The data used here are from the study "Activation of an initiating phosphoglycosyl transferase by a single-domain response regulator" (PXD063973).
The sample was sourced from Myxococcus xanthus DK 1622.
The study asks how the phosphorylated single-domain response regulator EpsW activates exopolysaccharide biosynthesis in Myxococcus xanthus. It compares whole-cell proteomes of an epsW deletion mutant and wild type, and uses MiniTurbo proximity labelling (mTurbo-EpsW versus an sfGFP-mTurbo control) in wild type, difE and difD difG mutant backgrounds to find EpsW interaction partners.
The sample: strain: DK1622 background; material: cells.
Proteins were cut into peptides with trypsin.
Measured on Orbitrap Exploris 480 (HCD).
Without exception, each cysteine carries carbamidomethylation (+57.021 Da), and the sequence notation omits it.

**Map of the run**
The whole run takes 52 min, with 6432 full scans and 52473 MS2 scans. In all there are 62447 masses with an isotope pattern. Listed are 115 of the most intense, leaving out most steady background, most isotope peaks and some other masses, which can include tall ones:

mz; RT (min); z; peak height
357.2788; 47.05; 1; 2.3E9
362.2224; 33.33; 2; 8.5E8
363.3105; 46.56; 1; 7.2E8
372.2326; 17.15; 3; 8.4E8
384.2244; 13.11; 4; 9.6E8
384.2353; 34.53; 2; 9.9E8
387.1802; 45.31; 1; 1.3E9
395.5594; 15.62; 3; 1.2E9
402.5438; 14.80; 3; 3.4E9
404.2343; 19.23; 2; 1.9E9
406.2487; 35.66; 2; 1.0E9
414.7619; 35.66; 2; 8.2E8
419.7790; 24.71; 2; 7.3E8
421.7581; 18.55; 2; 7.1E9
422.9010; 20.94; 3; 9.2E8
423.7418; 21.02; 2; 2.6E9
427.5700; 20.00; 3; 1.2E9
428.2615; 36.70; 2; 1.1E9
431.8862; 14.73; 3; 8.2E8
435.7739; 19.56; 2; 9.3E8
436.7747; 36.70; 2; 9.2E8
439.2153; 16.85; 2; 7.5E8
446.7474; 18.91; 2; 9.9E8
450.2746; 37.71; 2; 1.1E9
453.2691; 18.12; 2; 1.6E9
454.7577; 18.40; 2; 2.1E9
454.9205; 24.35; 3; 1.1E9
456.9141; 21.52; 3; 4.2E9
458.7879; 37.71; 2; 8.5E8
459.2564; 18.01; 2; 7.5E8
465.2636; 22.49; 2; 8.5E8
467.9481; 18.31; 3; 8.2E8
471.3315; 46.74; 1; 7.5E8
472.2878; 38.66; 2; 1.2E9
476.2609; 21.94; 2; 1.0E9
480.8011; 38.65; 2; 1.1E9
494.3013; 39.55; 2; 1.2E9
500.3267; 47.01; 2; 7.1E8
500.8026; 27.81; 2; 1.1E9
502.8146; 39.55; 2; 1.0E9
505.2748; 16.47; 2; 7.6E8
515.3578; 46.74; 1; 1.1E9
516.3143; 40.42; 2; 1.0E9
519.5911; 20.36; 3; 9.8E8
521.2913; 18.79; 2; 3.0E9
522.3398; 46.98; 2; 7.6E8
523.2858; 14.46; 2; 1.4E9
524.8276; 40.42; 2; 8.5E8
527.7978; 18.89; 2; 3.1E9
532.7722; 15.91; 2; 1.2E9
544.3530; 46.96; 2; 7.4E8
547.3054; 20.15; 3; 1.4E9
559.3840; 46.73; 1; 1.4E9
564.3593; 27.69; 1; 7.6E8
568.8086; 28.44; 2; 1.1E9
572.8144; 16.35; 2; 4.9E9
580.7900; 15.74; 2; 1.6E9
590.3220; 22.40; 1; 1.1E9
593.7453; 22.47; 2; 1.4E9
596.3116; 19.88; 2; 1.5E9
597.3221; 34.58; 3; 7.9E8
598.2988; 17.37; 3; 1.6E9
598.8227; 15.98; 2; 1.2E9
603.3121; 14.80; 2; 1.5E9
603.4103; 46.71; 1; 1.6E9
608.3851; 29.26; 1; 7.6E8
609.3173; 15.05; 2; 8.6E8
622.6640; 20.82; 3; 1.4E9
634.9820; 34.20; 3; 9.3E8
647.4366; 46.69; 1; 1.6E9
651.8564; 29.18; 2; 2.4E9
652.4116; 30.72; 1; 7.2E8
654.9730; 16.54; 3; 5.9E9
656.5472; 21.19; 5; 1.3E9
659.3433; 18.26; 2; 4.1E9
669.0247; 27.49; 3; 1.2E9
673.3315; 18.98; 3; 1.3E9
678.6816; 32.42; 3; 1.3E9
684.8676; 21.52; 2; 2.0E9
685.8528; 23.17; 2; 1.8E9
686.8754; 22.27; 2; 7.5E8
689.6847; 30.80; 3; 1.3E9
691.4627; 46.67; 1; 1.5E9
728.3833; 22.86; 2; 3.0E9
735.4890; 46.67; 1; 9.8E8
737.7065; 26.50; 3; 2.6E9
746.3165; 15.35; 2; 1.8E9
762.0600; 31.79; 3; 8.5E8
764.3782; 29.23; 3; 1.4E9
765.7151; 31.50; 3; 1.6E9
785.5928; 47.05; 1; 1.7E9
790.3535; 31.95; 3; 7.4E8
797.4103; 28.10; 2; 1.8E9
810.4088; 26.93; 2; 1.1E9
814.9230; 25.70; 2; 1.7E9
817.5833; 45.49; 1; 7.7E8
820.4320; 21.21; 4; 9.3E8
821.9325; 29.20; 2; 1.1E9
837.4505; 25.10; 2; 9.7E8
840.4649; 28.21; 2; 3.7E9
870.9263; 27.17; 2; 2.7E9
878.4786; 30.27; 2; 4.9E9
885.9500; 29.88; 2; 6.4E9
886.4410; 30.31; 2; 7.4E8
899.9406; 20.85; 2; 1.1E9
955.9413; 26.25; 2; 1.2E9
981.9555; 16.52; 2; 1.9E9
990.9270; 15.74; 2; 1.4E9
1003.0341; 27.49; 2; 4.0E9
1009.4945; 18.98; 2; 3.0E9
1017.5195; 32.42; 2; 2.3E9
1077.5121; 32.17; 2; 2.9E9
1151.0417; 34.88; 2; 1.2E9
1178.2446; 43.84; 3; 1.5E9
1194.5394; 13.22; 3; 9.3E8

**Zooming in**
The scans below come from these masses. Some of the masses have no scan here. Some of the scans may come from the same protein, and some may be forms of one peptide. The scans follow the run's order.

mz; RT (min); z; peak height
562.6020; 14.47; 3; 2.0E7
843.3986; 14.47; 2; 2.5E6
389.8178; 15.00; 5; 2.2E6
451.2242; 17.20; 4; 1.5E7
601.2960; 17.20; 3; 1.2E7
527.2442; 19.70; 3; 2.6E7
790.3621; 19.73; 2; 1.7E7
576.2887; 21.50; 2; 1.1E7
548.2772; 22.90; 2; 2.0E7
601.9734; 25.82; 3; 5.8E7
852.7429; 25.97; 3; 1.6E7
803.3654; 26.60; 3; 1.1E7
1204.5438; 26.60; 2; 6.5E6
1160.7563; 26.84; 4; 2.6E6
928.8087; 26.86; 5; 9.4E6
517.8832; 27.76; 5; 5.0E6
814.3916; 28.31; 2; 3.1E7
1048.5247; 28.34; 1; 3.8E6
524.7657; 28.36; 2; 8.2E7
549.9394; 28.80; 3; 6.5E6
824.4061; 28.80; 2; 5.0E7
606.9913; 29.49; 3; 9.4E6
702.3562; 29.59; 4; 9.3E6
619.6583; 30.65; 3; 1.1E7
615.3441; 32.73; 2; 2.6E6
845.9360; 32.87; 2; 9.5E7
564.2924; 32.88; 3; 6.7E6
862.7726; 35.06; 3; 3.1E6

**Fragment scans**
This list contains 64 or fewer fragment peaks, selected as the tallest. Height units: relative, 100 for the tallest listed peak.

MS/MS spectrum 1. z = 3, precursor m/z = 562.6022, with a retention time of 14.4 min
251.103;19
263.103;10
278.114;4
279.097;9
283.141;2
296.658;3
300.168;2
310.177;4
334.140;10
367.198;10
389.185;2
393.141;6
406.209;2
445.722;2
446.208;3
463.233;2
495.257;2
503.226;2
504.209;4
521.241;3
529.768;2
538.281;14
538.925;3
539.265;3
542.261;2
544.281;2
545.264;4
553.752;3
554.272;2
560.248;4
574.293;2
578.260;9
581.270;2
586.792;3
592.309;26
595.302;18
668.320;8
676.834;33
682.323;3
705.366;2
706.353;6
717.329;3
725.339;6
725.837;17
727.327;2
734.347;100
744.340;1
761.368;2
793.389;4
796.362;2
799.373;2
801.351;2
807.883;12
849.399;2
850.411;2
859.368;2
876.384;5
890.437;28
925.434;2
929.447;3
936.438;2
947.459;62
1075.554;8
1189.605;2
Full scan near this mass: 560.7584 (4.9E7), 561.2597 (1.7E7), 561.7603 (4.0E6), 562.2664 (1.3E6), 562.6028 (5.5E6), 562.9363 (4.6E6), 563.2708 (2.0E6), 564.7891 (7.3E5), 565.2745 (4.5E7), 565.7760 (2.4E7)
Proposed peptide: AFDYNKGPSNPQGYK - 0.99
Source protein: Molybdopterin oxidoreductase, iron-sulfur binding subunit (MXAN_6079, Q1CZF9)
Labelled peaks: 734.347 (y13^2); 947.459 (y9); 676.834 (y12^2); 890.437 (y8); 592.309 (y5); 251.103 (int(DY-CO)); 595.302 (y11^2); 725.837 (y13-NH3^2); 538.281 (y10^2); 807.883 (y14^2); 334.140 (b3); 263.103 (int(FD)); 367.198 (y3); 279.097 (int(DY)); 668.320 (y12-NH3^2); 1075.554 (y10); 393.141 (int(DYN)); 706.353 (y6); 725.339 (y13-H2O^2); 876.384 (b8-NH3); 793.389 (y7); 278.114 (int(YN)); 310.177 (y2); 296.658 (y5^2); 586.792 (y11-NH3^2); 539.265 (y14^3 M+1); 929.447 (y9-H2O); 538.925 (y14^3); 799.373 (y14-NH3^2); 463.233 (int(YNKG)); 1189.605 (y11); 300.168 (int(NKG)); 283.141 (int(PQG)); 406.209 (int(YNK)); 796.362 (b7); 495.257 (y4); 445.722 (y8^2); 581.270 (int(PSNPQG)); 529.768 (y10-NH3^2)

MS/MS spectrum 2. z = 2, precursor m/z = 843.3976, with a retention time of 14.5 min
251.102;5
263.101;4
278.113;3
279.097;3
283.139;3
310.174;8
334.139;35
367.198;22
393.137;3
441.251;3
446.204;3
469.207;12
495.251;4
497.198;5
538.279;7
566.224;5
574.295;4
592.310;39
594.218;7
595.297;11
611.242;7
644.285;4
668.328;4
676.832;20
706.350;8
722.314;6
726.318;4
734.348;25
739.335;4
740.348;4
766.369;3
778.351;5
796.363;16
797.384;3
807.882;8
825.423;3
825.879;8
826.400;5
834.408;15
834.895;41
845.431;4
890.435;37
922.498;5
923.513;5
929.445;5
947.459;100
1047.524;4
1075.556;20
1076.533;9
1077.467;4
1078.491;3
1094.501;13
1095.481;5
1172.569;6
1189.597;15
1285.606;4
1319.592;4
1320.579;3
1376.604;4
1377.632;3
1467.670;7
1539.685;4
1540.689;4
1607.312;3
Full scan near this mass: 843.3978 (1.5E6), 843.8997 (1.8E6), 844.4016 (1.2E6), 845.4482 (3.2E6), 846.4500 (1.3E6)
Same neutral mass as scan 1, in a different charge state and at about the same time. The peaks in common include scan 1's y9, y10, y10^2, y11, y11^2, y12^2, y13^2 and y14^2.
Proposed peptide: AFDYNKGPSNPQGYK - 0.99
Source protein: Molybdopterin oxidoreductase, iron-sulfur binding subunit (MXAN_6079, Q1CZF9)
Labelled peaks: 947.459 (y9); 834.895 (precursor-NH3^2); 592.310 (y5); 890.435 (y8); 334.139 (b3); 734.348 (y13^2); 367.198 (y3); 1075.556 (y10); 676.832 (y12^2); 796.363 (b7); 1189.597 (y11); 834.408 (precursor-H2O^2); 1094.501 (b10); 469.207 (a4); 595.297 (y11^2); 706.350 (y6); 310.174 (y2); 807.882 (y14^2); 538.279 (y10^2); 611.242 (b5); 594.218 (b5-NH3); 1467.670 (y13); 1172.569 (y11-NH3); 722.314 (b6-NH3); 929.445 (y9-H2O); 497.198 (b4); 251.102 (int(DY-CO)); 778.351 (b7-H2O); 1319.592 (b12); 739.335 (b6); 1376.604 (b13); 668.328 (y12-NH3^2); 495.251 (y4); 1540.689 (b14 M+1); 1077.467 (b10-NH3); 1539.685 (b14); 263.101 (int(FD)); 446.204 (int(PQGY)); 279.097 (int(DY)); 283.139 (int(PQG)); 393.137 (int(DYN)); 278.113 (int(YN))

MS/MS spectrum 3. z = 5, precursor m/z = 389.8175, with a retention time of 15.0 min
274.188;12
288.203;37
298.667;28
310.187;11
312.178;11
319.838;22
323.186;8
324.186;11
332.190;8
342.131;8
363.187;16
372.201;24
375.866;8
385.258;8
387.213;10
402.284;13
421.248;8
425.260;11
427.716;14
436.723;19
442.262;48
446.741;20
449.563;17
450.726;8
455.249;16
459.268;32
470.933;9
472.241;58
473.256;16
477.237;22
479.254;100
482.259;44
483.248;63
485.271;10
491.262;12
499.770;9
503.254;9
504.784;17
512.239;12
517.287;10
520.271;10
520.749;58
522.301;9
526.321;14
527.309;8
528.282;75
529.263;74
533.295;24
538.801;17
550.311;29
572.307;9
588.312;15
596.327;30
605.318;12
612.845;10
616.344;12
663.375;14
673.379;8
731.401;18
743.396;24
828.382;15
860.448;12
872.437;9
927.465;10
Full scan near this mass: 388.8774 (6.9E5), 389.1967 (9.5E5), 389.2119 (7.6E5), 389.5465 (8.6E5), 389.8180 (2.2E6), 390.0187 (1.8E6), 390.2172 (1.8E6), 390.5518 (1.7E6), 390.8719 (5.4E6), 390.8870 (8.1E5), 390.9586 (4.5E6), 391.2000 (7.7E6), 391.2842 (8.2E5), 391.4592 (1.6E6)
Proposed peptide: LSELKNPSIATQHTLHR - 0.70
Source protein: Molybdopterin oxidoreductase, iron-sulfur binding subunit (MXAN_6079, Q1CZF9), if the peptide is right
Labelled peaks: 482.259 (y8^2); 743.396 (y13-NH3^2); 446.741 (y7^2); 538.801 (y9^2); 473.256 (y8-H2O^2); 663.375 (y5); 425.260 (y3); 312.178 (y2); 387.213 (y6-H2O^2); 323.186 (y5-H2O^2); 527.309 (b10^2); 332.190 (y5^2)

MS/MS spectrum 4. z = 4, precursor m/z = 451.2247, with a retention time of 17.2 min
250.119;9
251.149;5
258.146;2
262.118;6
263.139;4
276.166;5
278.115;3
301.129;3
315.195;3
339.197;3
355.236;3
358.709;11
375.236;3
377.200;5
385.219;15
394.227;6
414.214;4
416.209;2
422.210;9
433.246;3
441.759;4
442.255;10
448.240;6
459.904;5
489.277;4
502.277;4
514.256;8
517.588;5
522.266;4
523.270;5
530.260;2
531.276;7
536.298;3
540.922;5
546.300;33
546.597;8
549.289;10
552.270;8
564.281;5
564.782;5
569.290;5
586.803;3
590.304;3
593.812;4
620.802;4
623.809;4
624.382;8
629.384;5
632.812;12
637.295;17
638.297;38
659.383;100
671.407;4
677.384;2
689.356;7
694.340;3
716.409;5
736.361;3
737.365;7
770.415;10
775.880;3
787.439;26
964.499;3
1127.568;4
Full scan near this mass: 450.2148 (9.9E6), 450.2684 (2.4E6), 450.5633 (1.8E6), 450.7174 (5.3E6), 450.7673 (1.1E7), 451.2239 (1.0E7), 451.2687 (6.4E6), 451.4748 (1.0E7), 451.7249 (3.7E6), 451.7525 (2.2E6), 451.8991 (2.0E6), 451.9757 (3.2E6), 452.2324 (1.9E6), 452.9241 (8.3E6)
Proposed peptide: FNYLHYTADKTATEK - 0.99
Source protein: Molybdopterin oxidoreductase, iron-sulfur binding subunit (MXAN_6079, Q1CZF9)
Labelled peaks: 632.812 (y11^2); 549.289 (y5); 422.210 (y11^3); 552.270 (y14^3); 514.256 (y13^3); 689.356 (y12^2); 531.276 (y5-H2O); 448.240 (y4); 262.118 (b2); 564.782 (y10^2 M+1); 564.281 (y10^2); 377.200 (y3); 459.904 (y12^3); 414.214 (int(YLH)); 1127.568 (y10); 623.809 (y11-H2O^2); 964.499 (y9); 339.197 (y6^2); 677.384 (y6); 258.146 (y2-H2O)

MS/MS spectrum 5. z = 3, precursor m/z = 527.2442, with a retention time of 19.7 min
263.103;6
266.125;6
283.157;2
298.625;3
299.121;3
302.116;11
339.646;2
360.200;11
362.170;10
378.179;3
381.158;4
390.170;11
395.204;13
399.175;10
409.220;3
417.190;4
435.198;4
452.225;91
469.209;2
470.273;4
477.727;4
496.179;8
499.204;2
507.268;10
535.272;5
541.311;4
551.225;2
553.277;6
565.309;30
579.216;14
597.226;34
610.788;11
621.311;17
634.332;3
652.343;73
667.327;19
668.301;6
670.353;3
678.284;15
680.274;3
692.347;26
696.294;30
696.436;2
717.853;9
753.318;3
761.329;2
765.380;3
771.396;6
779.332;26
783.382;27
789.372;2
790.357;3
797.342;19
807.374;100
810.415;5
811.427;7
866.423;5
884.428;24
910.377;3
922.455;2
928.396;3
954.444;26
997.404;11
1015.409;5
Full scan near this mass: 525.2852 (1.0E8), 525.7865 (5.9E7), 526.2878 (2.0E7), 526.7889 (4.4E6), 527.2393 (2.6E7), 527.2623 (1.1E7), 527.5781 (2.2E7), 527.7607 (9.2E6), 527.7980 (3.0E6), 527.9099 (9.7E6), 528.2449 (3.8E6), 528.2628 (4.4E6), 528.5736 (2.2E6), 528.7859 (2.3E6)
Proposed peptide: GHADDTVTMSLGYGR - 0.99
Source protein: Molybdopterin oxidoreductase, iron-sulfur binding subunit (MXAN_6079, Q1CZF9)
Labelled peaks: 452.225 (y4); 652.343 (y6); 597.226 (b6); 565.309 (y5); 696.294 (b7); 783.382 (y7); 779.332 (b8-H2O); 884.428 (y8); 797.342 (b8); 678.284 (b7-H2O); 579.216 (b6-H2O); 395.204 (y3); 390.170 (b8-H2O^2); 997.404 (b10-H2O); 399.175 (b8^2); 496.179 (b5); 668.301 (a7); 266.125 (b3); 866.423 (y8-H2O); 1015.409 (b10); 435.198 (y4-NH3); 790.357 (precursor^2); 910.377 (b9-H2O); 634.332 (y6-H2O); 378.179 (y3-NH3); 499.204 (b10-H2O^2); 283.157 (y5^2); 339.646 (b7-H2O^2)

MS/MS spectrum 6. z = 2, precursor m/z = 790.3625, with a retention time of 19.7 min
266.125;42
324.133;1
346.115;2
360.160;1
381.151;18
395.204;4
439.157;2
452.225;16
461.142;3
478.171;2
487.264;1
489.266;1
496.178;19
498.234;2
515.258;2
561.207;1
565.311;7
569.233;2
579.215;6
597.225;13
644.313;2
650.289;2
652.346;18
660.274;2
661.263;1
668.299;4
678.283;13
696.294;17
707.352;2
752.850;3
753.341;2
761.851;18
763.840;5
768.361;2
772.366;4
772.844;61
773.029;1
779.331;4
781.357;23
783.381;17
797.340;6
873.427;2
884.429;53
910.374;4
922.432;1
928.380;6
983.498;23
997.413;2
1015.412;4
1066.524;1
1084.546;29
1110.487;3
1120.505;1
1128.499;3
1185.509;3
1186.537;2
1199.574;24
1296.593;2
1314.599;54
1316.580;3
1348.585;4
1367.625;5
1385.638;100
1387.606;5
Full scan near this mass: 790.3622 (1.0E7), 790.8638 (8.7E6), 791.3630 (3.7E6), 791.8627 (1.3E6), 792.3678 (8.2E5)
Same neutral mass as scan 5, at another charge and at about the same time. The peaks in common include that scan's b8, b10, y3, y4, y5, y6, y7 and y8.
Proposed peptide: GHADDTVTMSLGYGR - 0.99
Source protein: Molybdopterin oxidoreductase, iron-sulfur binding subunit (MXAN_6079, Q1CZF9)
Labelled peaks: 1385.638 (y13); 1314.599 (y12); 884.429 (y8); 266.125 (b3); 1084.546 (y10); 1199.574 (y11); 983.498 (y9); 781.357 (precursor-H2O^2); 496.178 (b5); 652.346 (y6); 761.851 (y14^2); 381.151 (b4); 696.294 (b7); 783.381 (y7); 452.225 (y4); 597.225 (b6); 678.283 (b7-H2O); 565.311 (y5); 928.380 (b9); 579.215 (b6-H2O); 797.340 (b8); 1387.606 (b14-H2O); 1367.625 (y13-H2O); 1348.585 (b13); 395.204 (y3); 910.374 (b9-H2O); 779.331 (b8-H2O); 1015.412 (b10); 668.299 (a7); 1128.499 (b11); 1110.487 (b11-H2O); 752.850 (y14-H2O^2); 1296.593 (y12-H2O); 753.341 (y14-NH3^2); 997.413 (b10-H2O); 569.233 (a6); 478.171 (b5-H2O); 439.157 (int(HADD)); 324.133 (int(HAD))

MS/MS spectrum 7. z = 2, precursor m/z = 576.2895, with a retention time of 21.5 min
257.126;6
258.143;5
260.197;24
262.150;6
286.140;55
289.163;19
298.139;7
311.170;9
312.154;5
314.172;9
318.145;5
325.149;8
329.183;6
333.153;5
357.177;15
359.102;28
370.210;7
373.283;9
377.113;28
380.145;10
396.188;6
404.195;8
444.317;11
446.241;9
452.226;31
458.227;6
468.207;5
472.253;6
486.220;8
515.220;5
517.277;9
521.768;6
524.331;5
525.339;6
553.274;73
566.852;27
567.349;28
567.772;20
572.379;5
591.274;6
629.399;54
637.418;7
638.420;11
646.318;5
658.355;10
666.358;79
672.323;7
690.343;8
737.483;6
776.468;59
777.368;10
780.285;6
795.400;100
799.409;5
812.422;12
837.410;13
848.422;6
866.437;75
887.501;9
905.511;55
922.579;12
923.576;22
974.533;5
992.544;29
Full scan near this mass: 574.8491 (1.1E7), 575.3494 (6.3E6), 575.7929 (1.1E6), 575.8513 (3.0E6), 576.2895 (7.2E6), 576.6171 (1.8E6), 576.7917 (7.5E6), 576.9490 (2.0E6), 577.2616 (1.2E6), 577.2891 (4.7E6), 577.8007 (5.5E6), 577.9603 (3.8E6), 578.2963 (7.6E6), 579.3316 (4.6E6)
Proposed peptide: GDLAELTYGGR - 0.99
Source protein: Molybdopterin oxidoreductase, iron-sulfur binding subunit (MXAN_6079, Q1CZF9)
Labelled peaks: 795.400 (y7); 666.358 (y6); 866.437 (y8); 553.274 (y5); 286.140 (b3); 452.226 (y4); 567.772 (precursor-NH3^2); 289.163 (y3); 357.177 (b4); 314.172 (int(LAE)); 486.220 (b5); 848.422 (y8-H2O); 458.227 (a5); 329.183 (a4); 468.207 (b5-H2O); 258.143 (a3)

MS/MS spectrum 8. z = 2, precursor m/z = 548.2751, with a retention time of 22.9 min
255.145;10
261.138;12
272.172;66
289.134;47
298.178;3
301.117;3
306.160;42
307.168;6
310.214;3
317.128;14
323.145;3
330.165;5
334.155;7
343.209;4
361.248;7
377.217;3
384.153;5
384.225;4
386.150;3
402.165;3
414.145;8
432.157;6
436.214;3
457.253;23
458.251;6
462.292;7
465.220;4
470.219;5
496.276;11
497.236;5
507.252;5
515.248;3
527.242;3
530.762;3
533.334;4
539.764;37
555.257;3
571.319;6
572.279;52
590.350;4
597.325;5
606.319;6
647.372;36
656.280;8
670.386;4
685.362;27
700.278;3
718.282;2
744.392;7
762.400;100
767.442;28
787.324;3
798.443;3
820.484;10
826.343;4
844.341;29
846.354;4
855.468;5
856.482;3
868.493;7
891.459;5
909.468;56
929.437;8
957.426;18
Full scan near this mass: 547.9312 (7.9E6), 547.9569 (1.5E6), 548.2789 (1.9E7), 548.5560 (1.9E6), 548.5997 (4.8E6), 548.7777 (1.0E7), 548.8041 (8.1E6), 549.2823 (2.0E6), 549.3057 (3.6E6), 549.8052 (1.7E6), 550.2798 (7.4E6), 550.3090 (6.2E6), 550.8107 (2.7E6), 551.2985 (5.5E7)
Proposed peptide: WFDGGATLTK - 0.99
Source protein: Molybdopterin oxidoreductase, iron-sulfur binding subunit (MXAN_6079, Q1CZF9)
Labelled peaks: 762.400 (y8); 909.468 (y9); 306.160 (a2); 539.764 (precursor-NH3^2); 647.372 (y7); 462.292 (y4); 744.392 (y8-H2O); 334.155 (b2); 361.248 (y3); 891.459 (y9-H2O); 590.350 (y6); 533.334 (y5); 301.117 (int(DGGA))

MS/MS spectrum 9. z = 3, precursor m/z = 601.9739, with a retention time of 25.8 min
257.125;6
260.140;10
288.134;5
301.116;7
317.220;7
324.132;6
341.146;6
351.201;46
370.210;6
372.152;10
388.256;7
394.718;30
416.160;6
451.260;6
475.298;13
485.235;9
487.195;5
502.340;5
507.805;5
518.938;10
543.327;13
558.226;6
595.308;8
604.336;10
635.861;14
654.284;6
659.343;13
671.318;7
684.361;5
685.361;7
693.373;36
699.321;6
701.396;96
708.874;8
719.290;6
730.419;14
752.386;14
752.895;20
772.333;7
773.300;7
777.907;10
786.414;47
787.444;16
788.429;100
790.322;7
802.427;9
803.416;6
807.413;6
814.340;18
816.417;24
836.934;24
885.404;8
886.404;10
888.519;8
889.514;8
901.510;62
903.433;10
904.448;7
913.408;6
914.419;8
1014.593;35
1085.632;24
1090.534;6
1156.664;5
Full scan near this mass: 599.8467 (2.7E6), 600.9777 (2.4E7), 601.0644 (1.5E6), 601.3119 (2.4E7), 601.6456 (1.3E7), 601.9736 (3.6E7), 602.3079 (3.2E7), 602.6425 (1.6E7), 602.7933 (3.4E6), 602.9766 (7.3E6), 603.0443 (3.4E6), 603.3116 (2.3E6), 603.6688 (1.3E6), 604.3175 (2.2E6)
Proposed peptide: MTWDNAALLSPETAKR - 0.99
Source protein: Molybdopterin oxidoreductase, iron-sulfur binding subunit (MXAN_6079, Q1CZF9)
Labelled peaks: 788.429 (y7); 701.396 (y6); 901.510 (y8); 786.414 (y14^2); 351.201 (y6^2); 693.373 (y13^2); 1014.593 (y9); 394.718 (y7^2); 836.934 (y15^2); 1085.632 (y10); 635.861 (y12^2); 475.298 (y4); 543.327 (y10^2); 604.336 (y5); 260.140 (int(TW-CO)); 777.907 (y14-NH3^2); 372.152 (int(DNAA)); 885.404 (b8-H2O); 790.322 (b7); 773.300 (b7-NH3); 301.116 (int(DNA)); 451.260 (y8^2); 719.290 (b6); 257.125 (int(NAA)); 370.210 (int(NAAL)); 416.160 (int(WDN)); 507.805 (y9^2); 288.134 (int(TW)); 487.195 (int(WDNA)); 1156.664 (y11); 684.361 (y6-NH3)
Likely co-fragmented peptide: ADHFVEDVTGQTLALGK (3+, m/z 600.98): 317.220 (y3); 324.132 (b3); 388.256 (y4); 814.340 (b7); 888.519 (y9); 913.408 (b8)

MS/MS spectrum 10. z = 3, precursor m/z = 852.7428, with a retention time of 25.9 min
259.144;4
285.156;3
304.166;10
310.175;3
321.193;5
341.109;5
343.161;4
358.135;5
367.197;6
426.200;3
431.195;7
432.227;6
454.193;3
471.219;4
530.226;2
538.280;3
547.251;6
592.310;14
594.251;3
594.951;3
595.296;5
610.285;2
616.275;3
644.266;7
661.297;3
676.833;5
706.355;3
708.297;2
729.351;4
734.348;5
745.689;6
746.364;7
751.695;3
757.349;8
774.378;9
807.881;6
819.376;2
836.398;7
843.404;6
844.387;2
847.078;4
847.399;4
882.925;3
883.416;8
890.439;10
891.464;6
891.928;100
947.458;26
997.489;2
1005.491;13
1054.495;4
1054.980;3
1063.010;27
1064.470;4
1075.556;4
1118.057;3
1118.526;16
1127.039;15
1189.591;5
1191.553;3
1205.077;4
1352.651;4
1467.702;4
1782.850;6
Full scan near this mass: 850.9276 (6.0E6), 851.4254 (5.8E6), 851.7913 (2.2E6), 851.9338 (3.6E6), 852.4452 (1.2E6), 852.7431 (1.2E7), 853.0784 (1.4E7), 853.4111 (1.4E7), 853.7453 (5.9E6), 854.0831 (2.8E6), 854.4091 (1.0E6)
Relative to scan 1, this peptide measures about 870.42 Da heavier. The peaks in common include that scan's y9, y10, y10^2, y11, y11^2, y12^2, y13^2 and y14^2.
Proposed peptide: FGVQDNLPAFDYNKGPSNPQGYK - 0.99
Source protein: Molybdopterin oxidoreductase, iron-sulfur binding subunit (MXAN_6079, Q1CZF9)
Labelled peaks: 891.928 (y16^2); 1063.010 (y19^2); 947.458 (y9); 1118.526 (y20-NH3^2); 1127.039 (y20^2); 592.310 (y5); 1005.491 (y18^2); 304.166 (b3); 890.439 (y8); 774.378 (b7); 757.349 (b7-NH3); 883.416 (y16-NH3^2); 431.195 (int(PAFD)); 644.266 (b6-NH3); 807.881 (y14^2); 547.251 (b5); 1782.850 (y16); 367.197 (y3); 432.227 (b4); 843.404 (y15^2); 358.135 (int(QDN)); 595.296 (y11^2); 734.348 (y13^2); 1189.591 (y11); 676.833 (y12^2); 471.219 (int(QDNL)); 343.161 (int(VQD)); 1205.077 (y22^2); 1352.651 (y12); 1075.556 (y10); 1054.495 (y19-NH3^2); 847.078 (precursor-NH3^3); 1467.702 (y13); 538.280 (y10^2); 285.156 (int(GVQ)); 751.695 (y20^3); 310.175 (y2); 661.297 (b6); 882.925 (y16-H2O^2); 706.355 (y6); 708.297 (int(PAFDYN)); 530.226 (b5-NH3)

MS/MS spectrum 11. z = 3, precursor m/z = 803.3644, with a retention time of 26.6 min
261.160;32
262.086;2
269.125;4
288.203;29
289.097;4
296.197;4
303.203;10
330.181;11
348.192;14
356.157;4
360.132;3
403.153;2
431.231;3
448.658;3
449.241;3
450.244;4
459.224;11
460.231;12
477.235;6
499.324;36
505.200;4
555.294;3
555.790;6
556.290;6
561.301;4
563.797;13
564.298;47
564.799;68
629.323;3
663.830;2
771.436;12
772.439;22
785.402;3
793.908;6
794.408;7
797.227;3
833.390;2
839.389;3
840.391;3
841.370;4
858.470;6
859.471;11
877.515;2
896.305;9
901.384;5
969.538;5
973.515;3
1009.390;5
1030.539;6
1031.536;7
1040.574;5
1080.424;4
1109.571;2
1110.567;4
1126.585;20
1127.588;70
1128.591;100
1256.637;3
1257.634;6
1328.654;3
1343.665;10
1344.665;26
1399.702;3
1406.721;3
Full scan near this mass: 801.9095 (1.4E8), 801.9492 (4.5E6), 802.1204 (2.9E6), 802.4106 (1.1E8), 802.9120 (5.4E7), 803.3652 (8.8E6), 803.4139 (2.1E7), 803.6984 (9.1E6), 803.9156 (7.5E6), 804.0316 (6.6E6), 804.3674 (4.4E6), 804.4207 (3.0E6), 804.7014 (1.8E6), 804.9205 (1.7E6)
Proposed peptide: CTGCSACVIACQAENNIPVVGK - 0.90
Source protein: Molybdopterin oxidoreductase, iron-sulfur binding subunit (MXAN_6079, Q1CZF9)
Labelled peaks: 499.324 (y5); 303.203 (y3); 896.305 (b8); 969.538 (y9); 1009.390 (b9); 1040.574 (y10); 1080.424 (b10); 1328.654 (y12); 1399.702 (y13); 262.086 (b2)
Likely co-fragmented peptide: FLSEPGNSPLTGDLR (2+, m/z 801.91): 261.160 (b2); 288.203 (y2); 348.192 (b3); 477.235 (b4); 561.301 (y5); 771.436 (y7); 858.470 (y8); 1126.585 (y11)

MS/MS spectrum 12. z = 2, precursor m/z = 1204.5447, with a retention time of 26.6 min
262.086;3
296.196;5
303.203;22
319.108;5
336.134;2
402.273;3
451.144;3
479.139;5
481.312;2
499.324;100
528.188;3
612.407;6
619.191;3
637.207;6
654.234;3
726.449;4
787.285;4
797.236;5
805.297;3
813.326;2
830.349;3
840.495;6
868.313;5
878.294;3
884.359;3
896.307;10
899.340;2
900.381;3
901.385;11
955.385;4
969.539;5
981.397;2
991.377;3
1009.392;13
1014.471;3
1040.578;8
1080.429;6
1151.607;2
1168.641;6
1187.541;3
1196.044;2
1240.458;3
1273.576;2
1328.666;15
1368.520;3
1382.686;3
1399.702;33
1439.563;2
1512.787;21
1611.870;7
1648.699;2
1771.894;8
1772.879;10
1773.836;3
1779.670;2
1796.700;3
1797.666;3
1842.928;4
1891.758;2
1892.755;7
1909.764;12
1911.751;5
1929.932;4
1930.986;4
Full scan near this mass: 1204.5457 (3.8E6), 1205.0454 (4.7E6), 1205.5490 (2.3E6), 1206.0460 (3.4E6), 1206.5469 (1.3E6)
Same neutral mass as scan 11, at another charge and at about the same time. Shared peaks include scan 11's b9, b10, y3, y5, y9, y10, y12 and y13.
Proposed peptide: CTGCSACVIACQAENNIPVVGK - 0.99
Source protein: Molybdopterin oxidoreductase, iron-sulfur binding subunit (MXAN_6079, Q1CZF9)
Labelled peaks: 499.324 (y5); 1399.702 (y13); 303.203 (y3); 1512.787 (y14); 1328.666 (y12); 1009.392 (b9); 1909.764 (b17); 896.307 (b8); 1040.578 (y10); 1771.894 (y16); 1892.755 (b17-NH3); 1611.870 (y15); 840.495 (y8); 637.207 (b6); 1168.641 (y11); 1080.429 (b10); 612.407 (y6); 296.196 (int(PVV)); 797.236 (b7); 969.539 (y9); 479.139 (b4); 319.108 (b3); 868.313 (a8); 726.449 (y7); 1842.928 (y17); 1929.932 (y18); 619.191 (b6-H2O); 451.144 (a4); 991.377 (b9-H2O); 262.086 (b2); 402.273 (y4); 878.294 (b8-H2O); 1240.458 (b11); 1382.686 (y13-NH3); 1796.700 (b16); 1368.520 (b12); 1151.607 (y11-NH3); 1439.563 (b13); 981.397 (a9); 1196.044 (precursor-NH3^2); 1779.670 (b16-NH3); 1891.758 (b17-H2O)

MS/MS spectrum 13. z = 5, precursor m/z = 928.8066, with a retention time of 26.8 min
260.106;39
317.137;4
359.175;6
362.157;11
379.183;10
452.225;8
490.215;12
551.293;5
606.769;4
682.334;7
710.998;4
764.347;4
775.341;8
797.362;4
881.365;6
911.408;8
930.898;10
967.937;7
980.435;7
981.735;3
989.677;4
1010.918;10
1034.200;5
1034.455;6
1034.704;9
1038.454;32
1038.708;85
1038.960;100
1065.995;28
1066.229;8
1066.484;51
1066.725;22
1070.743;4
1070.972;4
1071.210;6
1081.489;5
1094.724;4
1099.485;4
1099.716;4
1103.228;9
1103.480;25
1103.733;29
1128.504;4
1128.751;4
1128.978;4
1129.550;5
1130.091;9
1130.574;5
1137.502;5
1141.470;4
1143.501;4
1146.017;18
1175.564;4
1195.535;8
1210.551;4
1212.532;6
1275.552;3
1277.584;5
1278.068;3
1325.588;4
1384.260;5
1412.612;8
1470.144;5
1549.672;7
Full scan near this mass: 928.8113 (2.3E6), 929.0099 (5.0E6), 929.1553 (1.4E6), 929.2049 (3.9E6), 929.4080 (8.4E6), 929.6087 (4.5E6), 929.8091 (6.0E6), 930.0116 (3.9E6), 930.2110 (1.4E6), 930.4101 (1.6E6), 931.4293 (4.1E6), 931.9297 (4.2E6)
Proposed peptide: MVMQPVMCVHCEKAPCEYVCPVNATVHSDEGLNDMVYNR - 0.90
Source protein: Molybdopterin oxidoreductase, iron-sulfur binding subunit (MXAN_6079, Q1CZF9)
Labelled peaks: 1065.995 (y19^2); 1146.017 (y20^2); 490.215 (b4); 362.157 (b3); 911.408 (y7); 452.225 (y3); 1412.612 (y12); 1195.535 (y21^2); 775.341 (y13^2); 682.334 (y5); 980.435 (y25^3); 1549.672 (y13); 967.937 (y17^2); 359.175 (int(VMQ)); 551.293 (y4); 1384.260 (y35^3); 1470.144 (y25^2); 1137.502 (y20-NH3^2); 764.347 (y20^3); 797.362 (y6); 1325.588 (y11); 1210.551 (y10); 710.998 (y19^3)

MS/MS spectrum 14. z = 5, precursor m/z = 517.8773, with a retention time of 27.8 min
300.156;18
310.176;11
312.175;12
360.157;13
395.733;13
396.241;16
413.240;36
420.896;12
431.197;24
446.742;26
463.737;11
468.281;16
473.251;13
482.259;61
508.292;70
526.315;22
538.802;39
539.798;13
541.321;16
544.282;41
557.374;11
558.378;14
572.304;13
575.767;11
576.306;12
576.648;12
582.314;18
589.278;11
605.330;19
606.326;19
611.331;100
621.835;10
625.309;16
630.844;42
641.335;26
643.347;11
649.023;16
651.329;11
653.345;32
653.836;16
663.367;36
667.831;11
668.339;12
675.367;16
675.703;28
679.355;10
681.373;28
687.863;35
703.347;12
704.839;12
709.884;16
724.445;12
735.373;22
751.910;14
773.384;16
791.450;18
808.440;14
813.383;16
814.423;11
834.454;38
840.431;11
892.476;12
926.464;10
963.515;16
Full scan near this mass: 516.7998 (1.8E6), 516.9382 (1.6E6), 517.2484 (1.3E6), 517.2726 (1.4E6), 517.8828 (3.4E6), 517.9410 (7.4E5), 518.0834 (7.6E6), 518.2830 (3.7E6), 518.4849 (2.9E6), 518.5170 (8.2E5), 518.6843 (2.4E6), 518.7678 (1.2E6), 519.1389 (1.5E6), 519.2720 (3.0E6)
Proposed peptide: LALDMPLSELKNPSIATQHTLHR - 0.90
Source protein: Molybdopterin oxidoreductase, iron-sulfur binding subunit (MXAN_6079, Q1CZF9)
Labelled peaks: 611.331 (y16^3); 508.292 (y4-H2O); 482.259 (y8^2); 630.844 (y11^2); 544.282 (b5); 538.802 (y9^2); 413.240 (b4); 663.367 (y5); 687.863 (y12^2); 681.373 (y18^3); 641.335 (b6); 446.742 (y7^2); 431.197 (int(ALDM)); 526.315 (y4); 582.314 (y10^2); 300.156 (int(ALD)); 649.023 (y17^3); 963.515 (y8); 808.440 (y14^2); 751.910 (y13^2); 473.251 (y8-H2O^2); 360.157 (int(LDM)); 312.175 (y2); 892.476 (y7); 420.896 (y11^3); 679.355 (y12-NH3^2); 621.835 (y11-H2O^2)

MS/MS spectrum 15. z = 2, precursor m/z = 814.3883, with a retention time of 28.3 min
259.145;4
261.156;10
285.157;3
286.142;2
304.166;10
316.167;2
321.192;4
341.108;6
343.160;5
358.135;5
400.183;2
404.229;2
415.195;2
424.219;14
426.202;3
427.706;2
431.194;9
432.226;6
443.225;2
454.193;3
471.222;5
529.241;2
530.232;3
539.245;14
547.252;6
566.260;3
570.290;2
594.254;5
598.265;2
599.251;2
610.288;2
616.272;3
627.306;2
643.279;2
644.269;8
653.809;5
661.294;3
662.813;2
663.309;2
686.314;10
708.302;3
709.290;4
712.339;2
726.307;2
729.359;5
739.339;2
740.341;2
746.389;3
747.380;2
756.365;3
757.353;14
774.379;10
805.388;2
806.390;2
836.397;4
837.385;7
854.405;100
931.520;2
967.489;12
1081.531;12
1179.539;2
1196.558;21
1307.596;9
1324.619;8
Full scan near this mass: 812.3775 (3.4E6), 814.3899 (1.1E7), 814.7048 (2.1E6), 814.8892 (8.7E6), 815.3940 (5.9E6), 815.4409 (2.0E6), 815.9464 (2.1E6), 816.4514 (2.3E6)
Compared with scan 10, the neutral mass is about 928.44 Da lighter. Shared peaks include that scan's b3, b4, b5, b6 and b7. Moved by the same mass, divided by the ion's charge: that scan's y13 to 539.245 (y4 here), y16 to 854.405 (y7 here), y16^2 to 427.706 (y7^2 here), y20^2 to 662.813 (y11^2 here).
Proposed peptide: FGVQDNLPAFDYNK - 0.99
Source protein: Molybdopterin oxidoreductase, iron-sulfur binding subunit (MXAN_6079, Q1CZF9)
Labelled peaks: 854.405 (y7); 1196.558 (y10); 757.353 (y6); 539.245 (y4); 424.219 (y3); 1081.531 (y9); 967.489 (y8); 774.379 (b7); 261.156 (y2); 686.314 (y5); 304.166 (b3); 431.194 (int(PAFD)); 1307.596 (y11-NH3); 1324.619 (y11); 644.269 (b6-NH3); 837.385 (y7-NH3); 547.252 (b5); 432.226 (b4); 343.160 (int(VQD)); 653.809 (y11-H2O^2); 594.254 (int(PAFDY)); 358.135 (int(QDN)); 471.222 (int(QDNL)); 836.397 (y7-H2O); 708.302 (int(PAFDYN)); 661.294 (b6); 285.157 (int(GVQ)); 756.365 (b7-H2O); 529.241 (b5-H2O); 415.195 (b4-NH3); 400.183 (int(GVQD)); 1179.539 (y10-NH3); 316.167 (int(PAF)); 643.279 (b6-H2O); 427.706 (y7^2); 663.309 (y11^2 M+1); 404.229 (a4); 805.388 (precursor-H2O^2); 739.339 (y6-H2O); 662.813 (y11^2)

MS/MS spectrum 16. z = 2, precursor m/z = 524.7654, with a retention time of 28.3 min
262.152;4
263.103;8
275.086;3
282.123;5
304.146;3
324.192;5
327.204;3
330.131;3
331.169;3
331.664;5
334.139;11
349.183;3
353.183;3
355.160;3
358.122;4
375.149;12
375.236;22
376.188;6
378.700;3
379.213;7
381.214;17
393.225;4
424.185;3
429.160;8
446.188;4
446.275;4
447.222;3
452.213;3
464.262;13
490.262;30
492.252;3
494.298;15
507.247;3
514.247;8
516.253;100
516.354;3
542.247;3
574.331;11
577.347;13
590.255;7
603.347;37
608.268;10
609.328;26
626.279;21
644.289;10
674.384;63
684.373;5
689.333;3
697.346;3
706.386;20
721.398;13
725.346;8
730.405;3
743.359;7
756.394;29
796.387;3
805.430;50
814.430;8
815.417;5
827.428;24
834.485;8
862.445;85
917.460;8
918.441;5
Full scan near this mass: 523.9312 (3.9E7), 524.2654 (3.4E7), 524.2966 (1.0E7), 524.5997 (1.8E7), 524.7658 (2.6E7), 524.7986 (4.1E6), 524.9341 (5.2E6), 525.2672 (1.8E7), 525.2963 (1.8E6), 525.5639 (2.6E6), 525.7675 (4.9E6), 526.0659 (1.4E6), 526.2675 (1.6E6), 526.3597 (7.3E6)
Proposed peptide: WGMAIDLSR - 0.99
Source protein: Molybdopterin oxidoreductase, iron-sulfur binding subunit (MXAN_6079, Q1CZF9)
Labelled peaks: 516.253 (precursor-NH3^2); 862.445 (y8); 674.384 (y6); 805.430 (y7); 603.347 (y5); 490.262 (y4); 375.236 (y3); 375.149 (b3); 446.188 (b4); 262.152 (y2)
Likely co-fragmented peptide: EDKPSSVAFDLFSK (3+, m/z 523.93): 381.214 (y3); 494.298 (y4); 609.328 (y5); 644.289 (b6); 743.359 (b7); 756.394 (y6); 827.428 (y7)

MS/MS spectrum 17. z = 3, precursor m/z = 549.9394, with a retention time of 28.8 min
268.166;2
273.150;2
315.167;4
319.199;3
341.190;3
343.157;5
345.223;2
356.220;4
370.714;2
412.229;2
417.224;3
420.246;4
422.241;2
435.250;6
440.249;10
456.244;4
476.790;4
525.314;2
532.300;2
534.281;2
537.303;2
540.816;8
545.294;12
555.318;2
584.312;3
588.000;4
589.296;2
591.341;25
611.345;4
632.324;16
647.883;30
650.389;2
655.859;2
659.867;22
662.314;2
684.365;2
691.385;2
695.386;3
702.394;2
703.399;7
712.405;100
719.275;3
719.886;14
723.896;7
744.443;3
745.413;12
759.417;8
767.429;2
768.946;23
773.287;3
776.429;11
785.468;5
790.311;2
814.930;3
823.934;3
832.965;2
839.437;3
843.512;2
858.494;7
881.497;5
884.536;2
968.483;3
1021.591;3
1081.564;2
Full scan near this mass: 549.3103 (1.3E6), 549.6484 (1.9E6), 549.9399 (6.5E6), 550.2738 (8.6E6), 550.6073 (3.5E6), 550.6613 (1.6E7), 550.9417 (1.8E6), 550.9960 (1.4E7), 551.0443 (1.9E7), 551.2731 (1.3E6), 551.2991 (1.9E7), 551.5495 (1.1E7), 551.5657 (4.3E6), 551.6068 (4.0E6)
Relative to scan 9, the neutral mass is about 156.10 Da lighter. Shared peaks include scan 9's b6 and b7. Shifted by that mass, divided by the ion's charge: scan 9's y4 to 319.199 (y3 here), y6 to 545.294 (y5 here), y6^2 to 273.150 (y5^2 here), y7 to 632.324 (y6 here), y8 to 745.413 (y7 here).
Proposed peptide: MTWDNAALLSPETAK - 0.90
Source protein: Molybdopterin oxidoreductase, iron-sulfur binding subunit (MXAN_6079, Q1CZF9)
Labelled peaks: 632.324 (y6); 545.294 (y5); 745.413 (y7); 858.494 (y8); 319.199 (y3); 719.275 (b6); 773.287 (b7-NH3); 273.150 (y5^2); 790.311 (b7)

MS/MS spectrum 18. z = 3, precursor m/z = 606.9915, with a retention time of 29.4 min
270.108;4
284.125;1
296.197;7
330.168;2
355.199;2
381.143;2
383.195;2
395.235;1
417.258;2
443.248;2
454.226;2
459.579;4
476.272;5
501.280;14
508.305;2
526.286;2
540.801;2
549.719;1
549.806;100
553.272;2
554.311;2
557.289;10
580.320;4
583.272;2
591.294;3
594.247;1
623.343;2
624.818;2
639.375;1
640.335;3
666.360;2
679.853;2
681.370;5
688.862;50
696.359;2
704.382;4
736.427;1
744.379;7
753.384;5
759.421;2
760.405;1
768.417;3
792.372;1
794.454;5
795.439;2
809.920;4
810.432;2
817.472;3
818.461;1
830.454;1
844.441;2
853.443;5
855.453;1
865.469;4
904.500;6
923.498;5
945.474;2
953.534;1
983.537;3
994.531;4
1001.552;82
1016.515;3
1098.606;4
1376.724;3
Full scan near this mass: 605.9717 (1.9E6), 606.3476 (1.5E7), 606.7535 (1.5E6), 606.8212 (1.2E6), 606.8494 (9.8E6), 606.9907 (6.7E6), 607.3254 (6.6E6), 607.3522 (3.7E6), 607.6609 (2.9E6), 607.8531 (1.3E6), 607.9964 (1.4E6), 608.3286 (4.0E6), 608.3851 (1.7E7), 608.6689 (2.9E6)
Proposed peptide: LSLEPGDLAELTYGGRK - 0.99
Source protein: Molybdopterin oxidoreductase, iron-sulfur binding subunit (MXAN_6079, Q1CZF9)
Labelled peaks: 688.862 (y13^2); 744.379 (y14-H2O^2); 296.197 (b3-H2O); 681.370 (y6); 853.443 (y16^2); 794.454 (y7); 753.384 (y14^2); 923.498 (y8); 994.531 (y9); 270.108 (int(PGD)); 809.920 (y15^2); 580.320 (y5); 1376.724 (y13); 640.335 (y12^2); 583.272 (int(PGDLAE)); 679.853 (y13-H2O^2); 417.258 (y4); 443.248 (b4); 454.226 (int(PGDLA)); 554.311 (y10^2); 330.168 (int(SLE)); 383.195 (int(PGDL)); 844.441 (y16-H2O^2); 284.125 (int(EPG))
Likely co-fragmented peptide: LPPSLLDLESK (2+, m/z 606.35): 476.272 (y4); 591.294 (y5); 704.382 (y6); 736.427 (b7); 817.472 (y7); 904.500 (y8); 1001.552 (y9); 1098.606 (y10)

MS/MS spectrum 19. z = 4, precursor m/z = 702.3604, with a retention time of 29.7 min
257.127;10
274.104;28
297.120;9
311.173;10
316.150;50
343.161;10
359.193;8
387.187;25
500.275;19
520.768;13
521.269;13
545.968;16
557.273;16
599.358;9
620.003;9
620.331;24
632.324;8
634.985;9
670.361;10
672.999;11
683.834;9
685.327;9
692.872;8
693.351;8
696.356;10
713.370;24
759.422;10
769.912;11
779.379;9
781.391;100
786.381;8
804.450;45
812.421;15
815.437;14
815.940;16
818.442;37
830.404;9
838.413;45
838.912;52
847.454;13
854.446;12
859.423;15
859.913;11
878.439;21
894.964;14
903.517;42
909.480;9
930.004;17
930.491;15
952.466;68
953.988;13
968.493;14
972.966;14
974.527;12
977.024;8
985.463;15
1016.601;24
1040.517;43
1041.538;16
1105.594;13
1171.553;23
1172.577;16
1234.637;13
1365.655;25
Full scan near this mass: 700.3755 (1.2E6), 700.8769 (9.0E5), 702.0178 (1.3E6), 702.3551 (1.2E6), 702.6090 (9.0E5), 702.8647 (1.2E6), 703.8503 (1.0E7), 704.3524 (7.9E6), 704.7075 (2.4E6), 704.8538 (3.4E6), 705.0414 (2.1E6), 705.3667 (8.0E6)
Proposed peptide: MENRPLALDMPLSELKNPSIATQHT - 0.90
Source protein: Molybdopterin oxidoreductase, iron-sulfur binding subunit (MXAN_6079, Q1CZF9)
Labelled peaks: 1040.517 (b9); 818.442 (y15^2); 713.370 (y13^2); 1171.553 (b10); 557.273 (y5); 545.968 (y15^3); 812.421 (b7); 968.493 (y9); 521.269 (b9^2 M+1); 520.768 (b9^2); 854.446 (y8); 769.912 (y14^2); 759.422 (y21^3); 257.127 (y2); 670.361 (y6); 977.024 (b17^2)

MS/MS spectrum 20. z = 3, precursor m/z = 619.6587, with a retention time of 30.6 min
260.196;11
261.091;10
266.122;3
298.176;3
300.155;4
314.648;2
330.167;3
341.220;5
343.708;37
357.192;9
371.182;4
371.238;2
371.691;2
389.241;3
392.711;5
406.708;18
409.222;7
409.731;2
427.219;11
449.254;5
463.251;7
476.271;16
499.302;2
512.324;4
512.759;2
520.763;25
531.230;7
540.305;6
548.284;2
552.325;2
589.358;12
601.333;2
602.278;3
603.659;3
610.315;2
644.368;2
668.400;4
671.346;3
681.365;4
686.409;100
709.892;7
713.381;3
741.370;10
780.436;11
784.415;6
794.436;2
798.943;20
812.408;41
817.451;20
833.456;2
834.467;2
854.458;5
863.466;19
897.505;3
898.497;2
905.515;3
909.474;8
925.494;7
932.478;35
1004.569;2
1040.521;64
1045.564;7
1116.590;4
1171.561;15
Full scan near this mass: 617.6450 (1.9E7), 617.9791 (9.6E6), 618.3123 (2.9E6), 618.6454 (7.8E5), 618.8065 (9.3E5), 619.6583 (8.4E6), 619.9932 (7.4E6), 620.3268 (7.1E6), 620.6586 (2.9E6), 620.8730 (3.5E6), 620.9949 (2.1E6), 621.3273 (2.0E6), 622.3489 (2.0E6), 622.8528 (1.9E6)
Against scan 19, the neutral mass is about 949.46 Da lighter. Recurring here: that scan's b7, b9, b9^2 and b10. Moved by the same mass, divided by the ion's charge: scan 19's y15^2 to 343.708 (y6^2 here).
Proposed peptide: MENRPLALDMPLSELK - 0.99
Source protein: Molybdopterin oxidoreductase, iron-sulfur binding subunit (MXAN_6079, Q1CZF9)
Labelled peaks: 686.409 (y6); 1040.521 (b9); 812.408 (b7); 343.708 (y6^2); 932.478 (y8); 520.763 (b9^2); 798.943 (y14^2); 817.451 (y7); 863.466 (y15^2); 406.708 (b7^2); 476.271 (y4); 1171.561 (b10); 589.358 (y5); 427.219 (int(PLSE)); 260.196 (y2); 741.370 (b6); 261.091 (b2); 531.230 (b4); 925.494 (b8); 463.251 (b8^2); 1045.564 (y9); 540.305 (int(PLSEL)); 784.415 (a7); 854.458 (y15-H2O^2); 668.400 (y6-H2O); 1116.590 (y10); 300.155 (int(ALD)); 897.505 (a8); 389.241 (y3); 298.176 (int(PLS)); 330.167 (int(LSE)); 266.122 (b4^2); 713.381 (a6); 314.648 (b5^2)

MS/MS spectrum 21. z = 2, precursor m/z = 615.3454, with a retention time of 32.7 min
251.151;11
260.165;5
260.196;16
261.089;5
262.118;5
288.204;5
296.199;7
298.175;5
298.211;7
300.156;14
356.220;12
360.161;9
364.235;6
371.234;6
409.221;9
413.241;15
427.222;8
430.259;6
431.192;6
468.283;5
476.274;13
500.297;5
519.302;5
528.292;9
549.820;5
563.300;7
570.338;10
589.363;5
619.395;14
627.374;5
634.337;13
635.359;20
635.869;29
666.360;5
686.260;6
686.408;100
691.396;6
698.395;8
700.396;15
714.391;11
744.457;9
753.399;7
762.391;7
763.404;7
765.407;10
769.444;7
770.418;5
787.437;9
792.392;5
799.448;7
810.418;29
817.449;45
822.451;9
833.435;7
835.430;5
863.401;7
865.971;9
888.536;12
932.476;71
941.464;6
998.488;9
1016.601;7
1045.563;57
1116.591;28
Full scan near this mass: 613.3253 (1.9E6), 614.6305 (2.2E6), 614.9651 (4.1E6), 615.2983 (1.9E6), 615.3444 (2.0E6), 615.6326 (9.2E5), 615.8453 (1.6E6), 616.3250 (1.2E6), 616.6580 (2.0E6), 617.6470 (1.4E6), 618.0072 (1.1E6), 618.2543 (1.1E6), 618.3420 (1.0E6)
Compared with scan 20, this peptide measures about 627.28 Da lighter. Shared peaks include that scan's y2, y4, y5, y6, y7, y8, y9 and y10. Shifted by that mass: scan 20's b8 to 298.211 (b3 here), b9 to 413.241 (b4 here).
Proposed peptide: LALDMPLSELK - 0.99
Source protein: Molybdopterin oxidoreductase, iron-sulfur binding subunit (MXAN_6079, Q1CZF9)
Labelled peaks: 686.408 (y6); 932.476 (y8); 1045.563 (y9); 817.449 (y7); 1116.591 (y10); 260.196 (y2); 413.241 (b4); 300.156 (int(ALD)); 476.274 (y4); 360.161 (int(LDM)); 409.221 (y7^2); 298.211 (b3); 799.448 (y7-H2O); 431.192 (int(ALDM)); 371.234 (y3-H2O); 298.175 (int(PLS)); 589.363 (y5)

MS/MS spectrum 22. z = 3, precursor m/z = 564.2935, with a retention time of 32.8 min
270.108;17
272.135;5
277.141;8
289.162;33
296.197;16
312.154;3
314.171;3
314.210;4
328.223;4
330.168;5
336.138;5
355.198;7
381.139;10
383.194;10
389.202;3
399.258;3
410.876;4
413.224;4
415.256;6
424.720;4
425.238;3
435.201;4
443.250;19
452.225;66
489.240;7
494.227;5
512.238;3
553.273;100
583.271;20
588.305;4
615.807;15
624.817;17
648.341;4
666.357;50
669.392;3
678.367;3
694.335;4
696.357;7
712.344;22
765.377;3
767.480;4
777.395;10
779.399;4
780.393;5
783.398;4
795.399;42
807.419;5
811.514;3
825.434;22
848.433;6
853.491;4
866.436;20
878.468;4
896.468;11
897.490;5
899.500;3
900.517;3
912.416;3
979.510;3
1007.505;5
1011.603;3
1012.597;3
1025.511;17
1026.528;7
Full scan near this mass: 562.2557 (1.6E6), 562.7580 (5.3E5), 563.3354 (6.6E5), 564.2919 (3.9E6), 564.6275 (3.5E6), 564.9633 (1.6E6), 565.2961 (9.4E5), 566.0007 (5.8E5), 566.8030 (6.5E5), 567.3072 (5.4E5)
Relative to scan 18, the neutral mass is about 128.09 Da lighter. The peaks in common include that scan's b4. Moved by the same mass: scan 18's y4 to 289.162 (y3 here), y5 to 452.225 (y4 here), y6 to 553.273 (y5 here), y7 to 666.357 (y6 here), y8 to 795.399 (y7 here).
Proposed peptide: LSLEPGDLAELTYGGR - 0.99
Source protein: Molybdopterin oxidoreductase, iron-sulfur binding subunit (MXAN_6079, Q1CZF9)
Labelled peaks: 553.273 (y5); 452.225 (y4); 666.357 (y6); 795.399 (y7); 289.162 (y3); 712.344 (b7); 825.434 (b8); 583.271 (int(PGDLAE)); 866.436 (y8); 443.250 (b4); 270.108 (int(PGD)); 624.817 (y12^2); 1025.511 (b10); 296.197 (b3-H2O); 615.807 (y12-H2O^2); 896.468 (b9); 383.194 (int(PGDL)); 777.395 (y7-H2O); 277.141 (y5^2); 415.256 (a4); 848.433 (y8-H2O); 330.168 (int(SLE)); 780.393 (y15-H2O^2); 272.135 (y3-NH3); 807.419 (b8-H2O); 1007.505 (b10-H2O); 694.335 (b7-H2O); 435.201 (y4-NH3); 648.341 (y6-H2O); 878.468 (b9-H2O); 424.720 (y8-H2O^2); 314.210 (b3); 425.238 (b4-H2O); 314.171 (int(LAE)); 312.154 (int(SLE-H2O)); 389.202 (y7-H2O^2)

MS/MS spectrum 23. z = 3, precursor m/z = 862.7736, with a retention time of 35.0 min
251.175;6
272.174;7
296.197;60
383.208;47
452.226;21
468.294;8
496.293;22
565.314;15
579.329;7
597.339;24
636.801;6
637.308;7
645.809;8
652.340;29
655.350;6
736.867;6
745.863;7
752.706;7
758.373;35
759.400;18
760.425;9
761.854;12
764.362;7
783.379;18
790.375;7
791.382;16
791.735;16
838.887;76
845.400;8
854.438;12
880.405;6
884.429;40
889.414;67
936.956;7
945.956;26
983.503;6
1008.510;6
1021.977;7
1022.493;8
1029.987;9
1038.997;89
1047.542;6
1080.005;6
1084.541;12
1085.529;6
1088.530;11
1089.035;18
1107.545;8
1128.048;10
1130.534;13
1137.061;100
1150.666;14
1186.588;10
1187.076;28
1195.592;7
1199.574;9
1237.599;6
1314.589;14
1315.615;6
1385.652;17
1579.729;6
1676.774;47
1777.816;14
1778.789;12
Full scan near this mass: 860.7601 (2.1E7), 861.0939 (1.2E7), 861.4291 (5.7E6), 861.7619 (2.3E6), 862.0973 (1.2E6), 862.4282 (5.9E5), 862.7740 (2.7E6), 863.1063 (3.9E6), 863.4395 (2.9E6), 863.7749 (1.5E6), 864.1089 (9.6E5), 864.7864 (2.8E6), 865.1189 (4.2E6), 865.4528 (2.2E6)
Relative to scan 5, this peptide measures about 1006.59 Da heavier. Shared peaks include that scan's y4, y5, y6, y7 and y8.
Proposed peptide: LTVPVWITPGHADDTVTMSLGYGR - 0.99
Source protein: Molybdopterin oxidoreductase, iron-sulfur binding subunit (MXAN_6079, Q1CZF9)
Labelled peaks: 1137.061 (y21^2); 1038.997 (y19^2); 838.887 (y16^2); 889.414 (y17^2); 296.197 (b3-H2O); 1676.774 (y16); 383.208 (int(PVW)); 884.429 (y8); 758.373 (y21^3); 652.340 (y6); 945.956 (y18^2); 597.339 (int(PVWIT)); 496.293 (int(PVWI)); 452.226 (y4); 783.379 (y7); 1089.035 (y20^2 M+1); 1385.652 (y13); 565.314 (y5); 1314.589 (y12); 1777.816 (y17); 1084.541 (y10); 761.854 (y14^2); 1088.530 (y20^2); 1128.048 (y21-H2O^2); 1186.588 (y22^2); 1029.987 (y19-H2O^2); 1199.574 (y11); 790.375 (y15^2); 936.956 (y18-H2O^2); 983.503 (y9); 1579.729 (y15); 880.405 (y17-H2O^2); 1080.005 (y20-NH3^2)

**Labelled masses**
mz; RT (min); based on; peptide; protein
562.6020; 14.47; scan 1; AFDYNKGPSNPQGYK; Molybdopterin oxidoreductase, iron-sulfur binding subunit (Q1CZF9)
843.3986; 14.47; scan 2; AFDYNKGPSNPQGYK; Molybdopterin oxidoreductase, iron-sulfur binding subunit (Q1CZF9)
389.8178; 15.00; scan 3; LSELKNPSIATQHTLHR (uncertain); Molybdopterin oxidoreductase, iron-sulfur binding subunit (Q1CZF9), if the peptide is right
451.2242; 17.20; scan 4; FNYLHYTADKTATEK; Molybdopterin oxidoreductase, iron-sulfur binding subunit (Q1CZF9)
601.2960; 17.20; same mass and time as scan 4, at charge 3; FNYLHYTADKTATEK; Molybdopterin oxidoreductase, iron-sulfur binding subunit (Q1CZF9)
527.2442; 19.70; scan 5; GHADDTVTMSLGYGR; Molybdopterin oxidoreductase, iron-sulfur binding subunit (Q1CZF9)
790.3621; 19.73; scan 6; GHADDTVTMSLGYGR; Molybdopterin oxidoreductase, iron-sulfur binding subunit (Q1CZF9)
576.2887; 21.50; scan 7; GDLAELTYGGR; Molybdopterin oxidoreductase, iron-sulfur binding subunit (Q1CZF9)
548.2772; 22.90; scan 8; WFDGGATLTK; Molybdopterin oxidoreductase, iron-sulfur binding subunit (Q1CZF9)
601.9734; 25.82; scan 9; MTWDNAALLSPETAKR; Molybdopterin oxidoreductase, iron-sulfur binding subunit (Q1CZF9)
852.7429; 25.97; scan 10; FGVQDNLPAFDYNKGPSNPQGYK; Molybdopterin oxidoreductase, iron-sulfur binding subunit (Q1CZF9)
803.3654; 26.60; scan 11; CTGCSACVIACQAENNIPVVGK; Molybdopterin oxidoreductase, iron-sulfur binding subunit (Q1CZF9)
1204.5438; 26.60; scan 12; CTGCSACVIACQAENNIPVVGK; Molybdopterin oxidoreductase, iron-sulfur binding subunit (Q1CZF9)
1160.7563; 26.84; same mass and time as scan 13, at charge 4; MVMQPVMCVHCEKAPCEYVCPVNATVHSDEGLNDMVYNR; Molybdopterin oxidoreductase, iron-sulfur binding subunit (Q1CZF9)
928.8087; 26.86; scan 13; MVMQPVMCVHCEKAPCEYVCPVNATVHSDEGLNDMVYNR; Molybdopterin oxidoreductase, iron-sulfur binding subunit (Q1CZF9)
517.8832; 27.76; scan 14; LALDMPLSELKNPSIATQHTLHR; Molybdopterin oxidoreductase, iron-sulfur binding subunit (Q1CZF9)
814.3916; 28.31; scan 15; FGVQDNLPAFDYNK; Molybdopterin oxidoreductase, iron-sulfur binding subunit (Q1CZF9)
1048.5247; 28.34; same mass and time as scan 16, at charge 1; WGMAIDLSR; Molybdopterin oxidoreductase, iron-sulfur binding subunit (Q1CZF9)
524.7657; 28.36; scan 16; WGMAIDLSR; Molybdopterin oxidoreductase, iron-sulfur binding subunit (Q1CZF9)
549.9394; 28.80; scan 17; MTWDNAALLSPETAK; Molybdopterin oxidoreductase, iron-sulfur binding subunit (Q1CZF9)
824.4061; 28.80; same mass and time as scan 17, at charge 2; MTWDNAALLSPETAK; Molybdopterin oxidoreductase, iron-sulfur binding subunit (Q1CZF9)
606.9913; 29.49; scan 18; LSLEPGDLAELTYGGRK; Molybdopterin oxidoreductase, iron-sulfur binding subunit (Q1CZF9)
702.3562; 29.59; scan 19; MENRPLALDMPLSELKNPSIATQHT; Molybdopterin oxidoreductase, iron-sulfur binding subunit (Q1CZF9)
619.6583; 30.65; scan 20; MENRPLALDMPLSELK; Molybdopterin oxidoreductase, iron-sulfur binding subunit (Q1CZF9)
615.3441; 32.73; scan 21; LALDMPLSELK; Molybdopterin oxidoreductase, iron-sulfur binding subunit (Q1CZF9)
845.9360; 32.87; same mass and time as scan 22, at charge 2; LSLEPGDLAELTYGGR; Molybdopterin oxidoreductase, iron-sulfur binding subunit (Q1CZF9)
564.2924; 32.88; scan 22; LSLEPGDLAELTYGGR; Molybdopterin oxidoreductase, iron-sulfur binding subunit (Q1CZF9)
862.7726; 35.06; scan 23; LTVPVWITPGHADDTVTMSLGYGR; Molybdopterin oxidoreductase, iron-sulfur binding subunit (Q1CZF9)

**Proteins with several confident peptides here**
- Scans 1, 2, 4, 5, 6, 7, 8, 9, 10, 11, 12, 13, 14, 15, 16, 17, 18, 19, 20, 21, 22 and 23: 19 peptides of Molybdopterin oxidoreductase, iron-sulfur binding subunit (MXAN_6079, Q1CZF9). These scans cover residues 657-713, 738-747, 763-790, 797-850, 877-915 and 933-947 of its 1064 residues. Scan 3 may belong here too.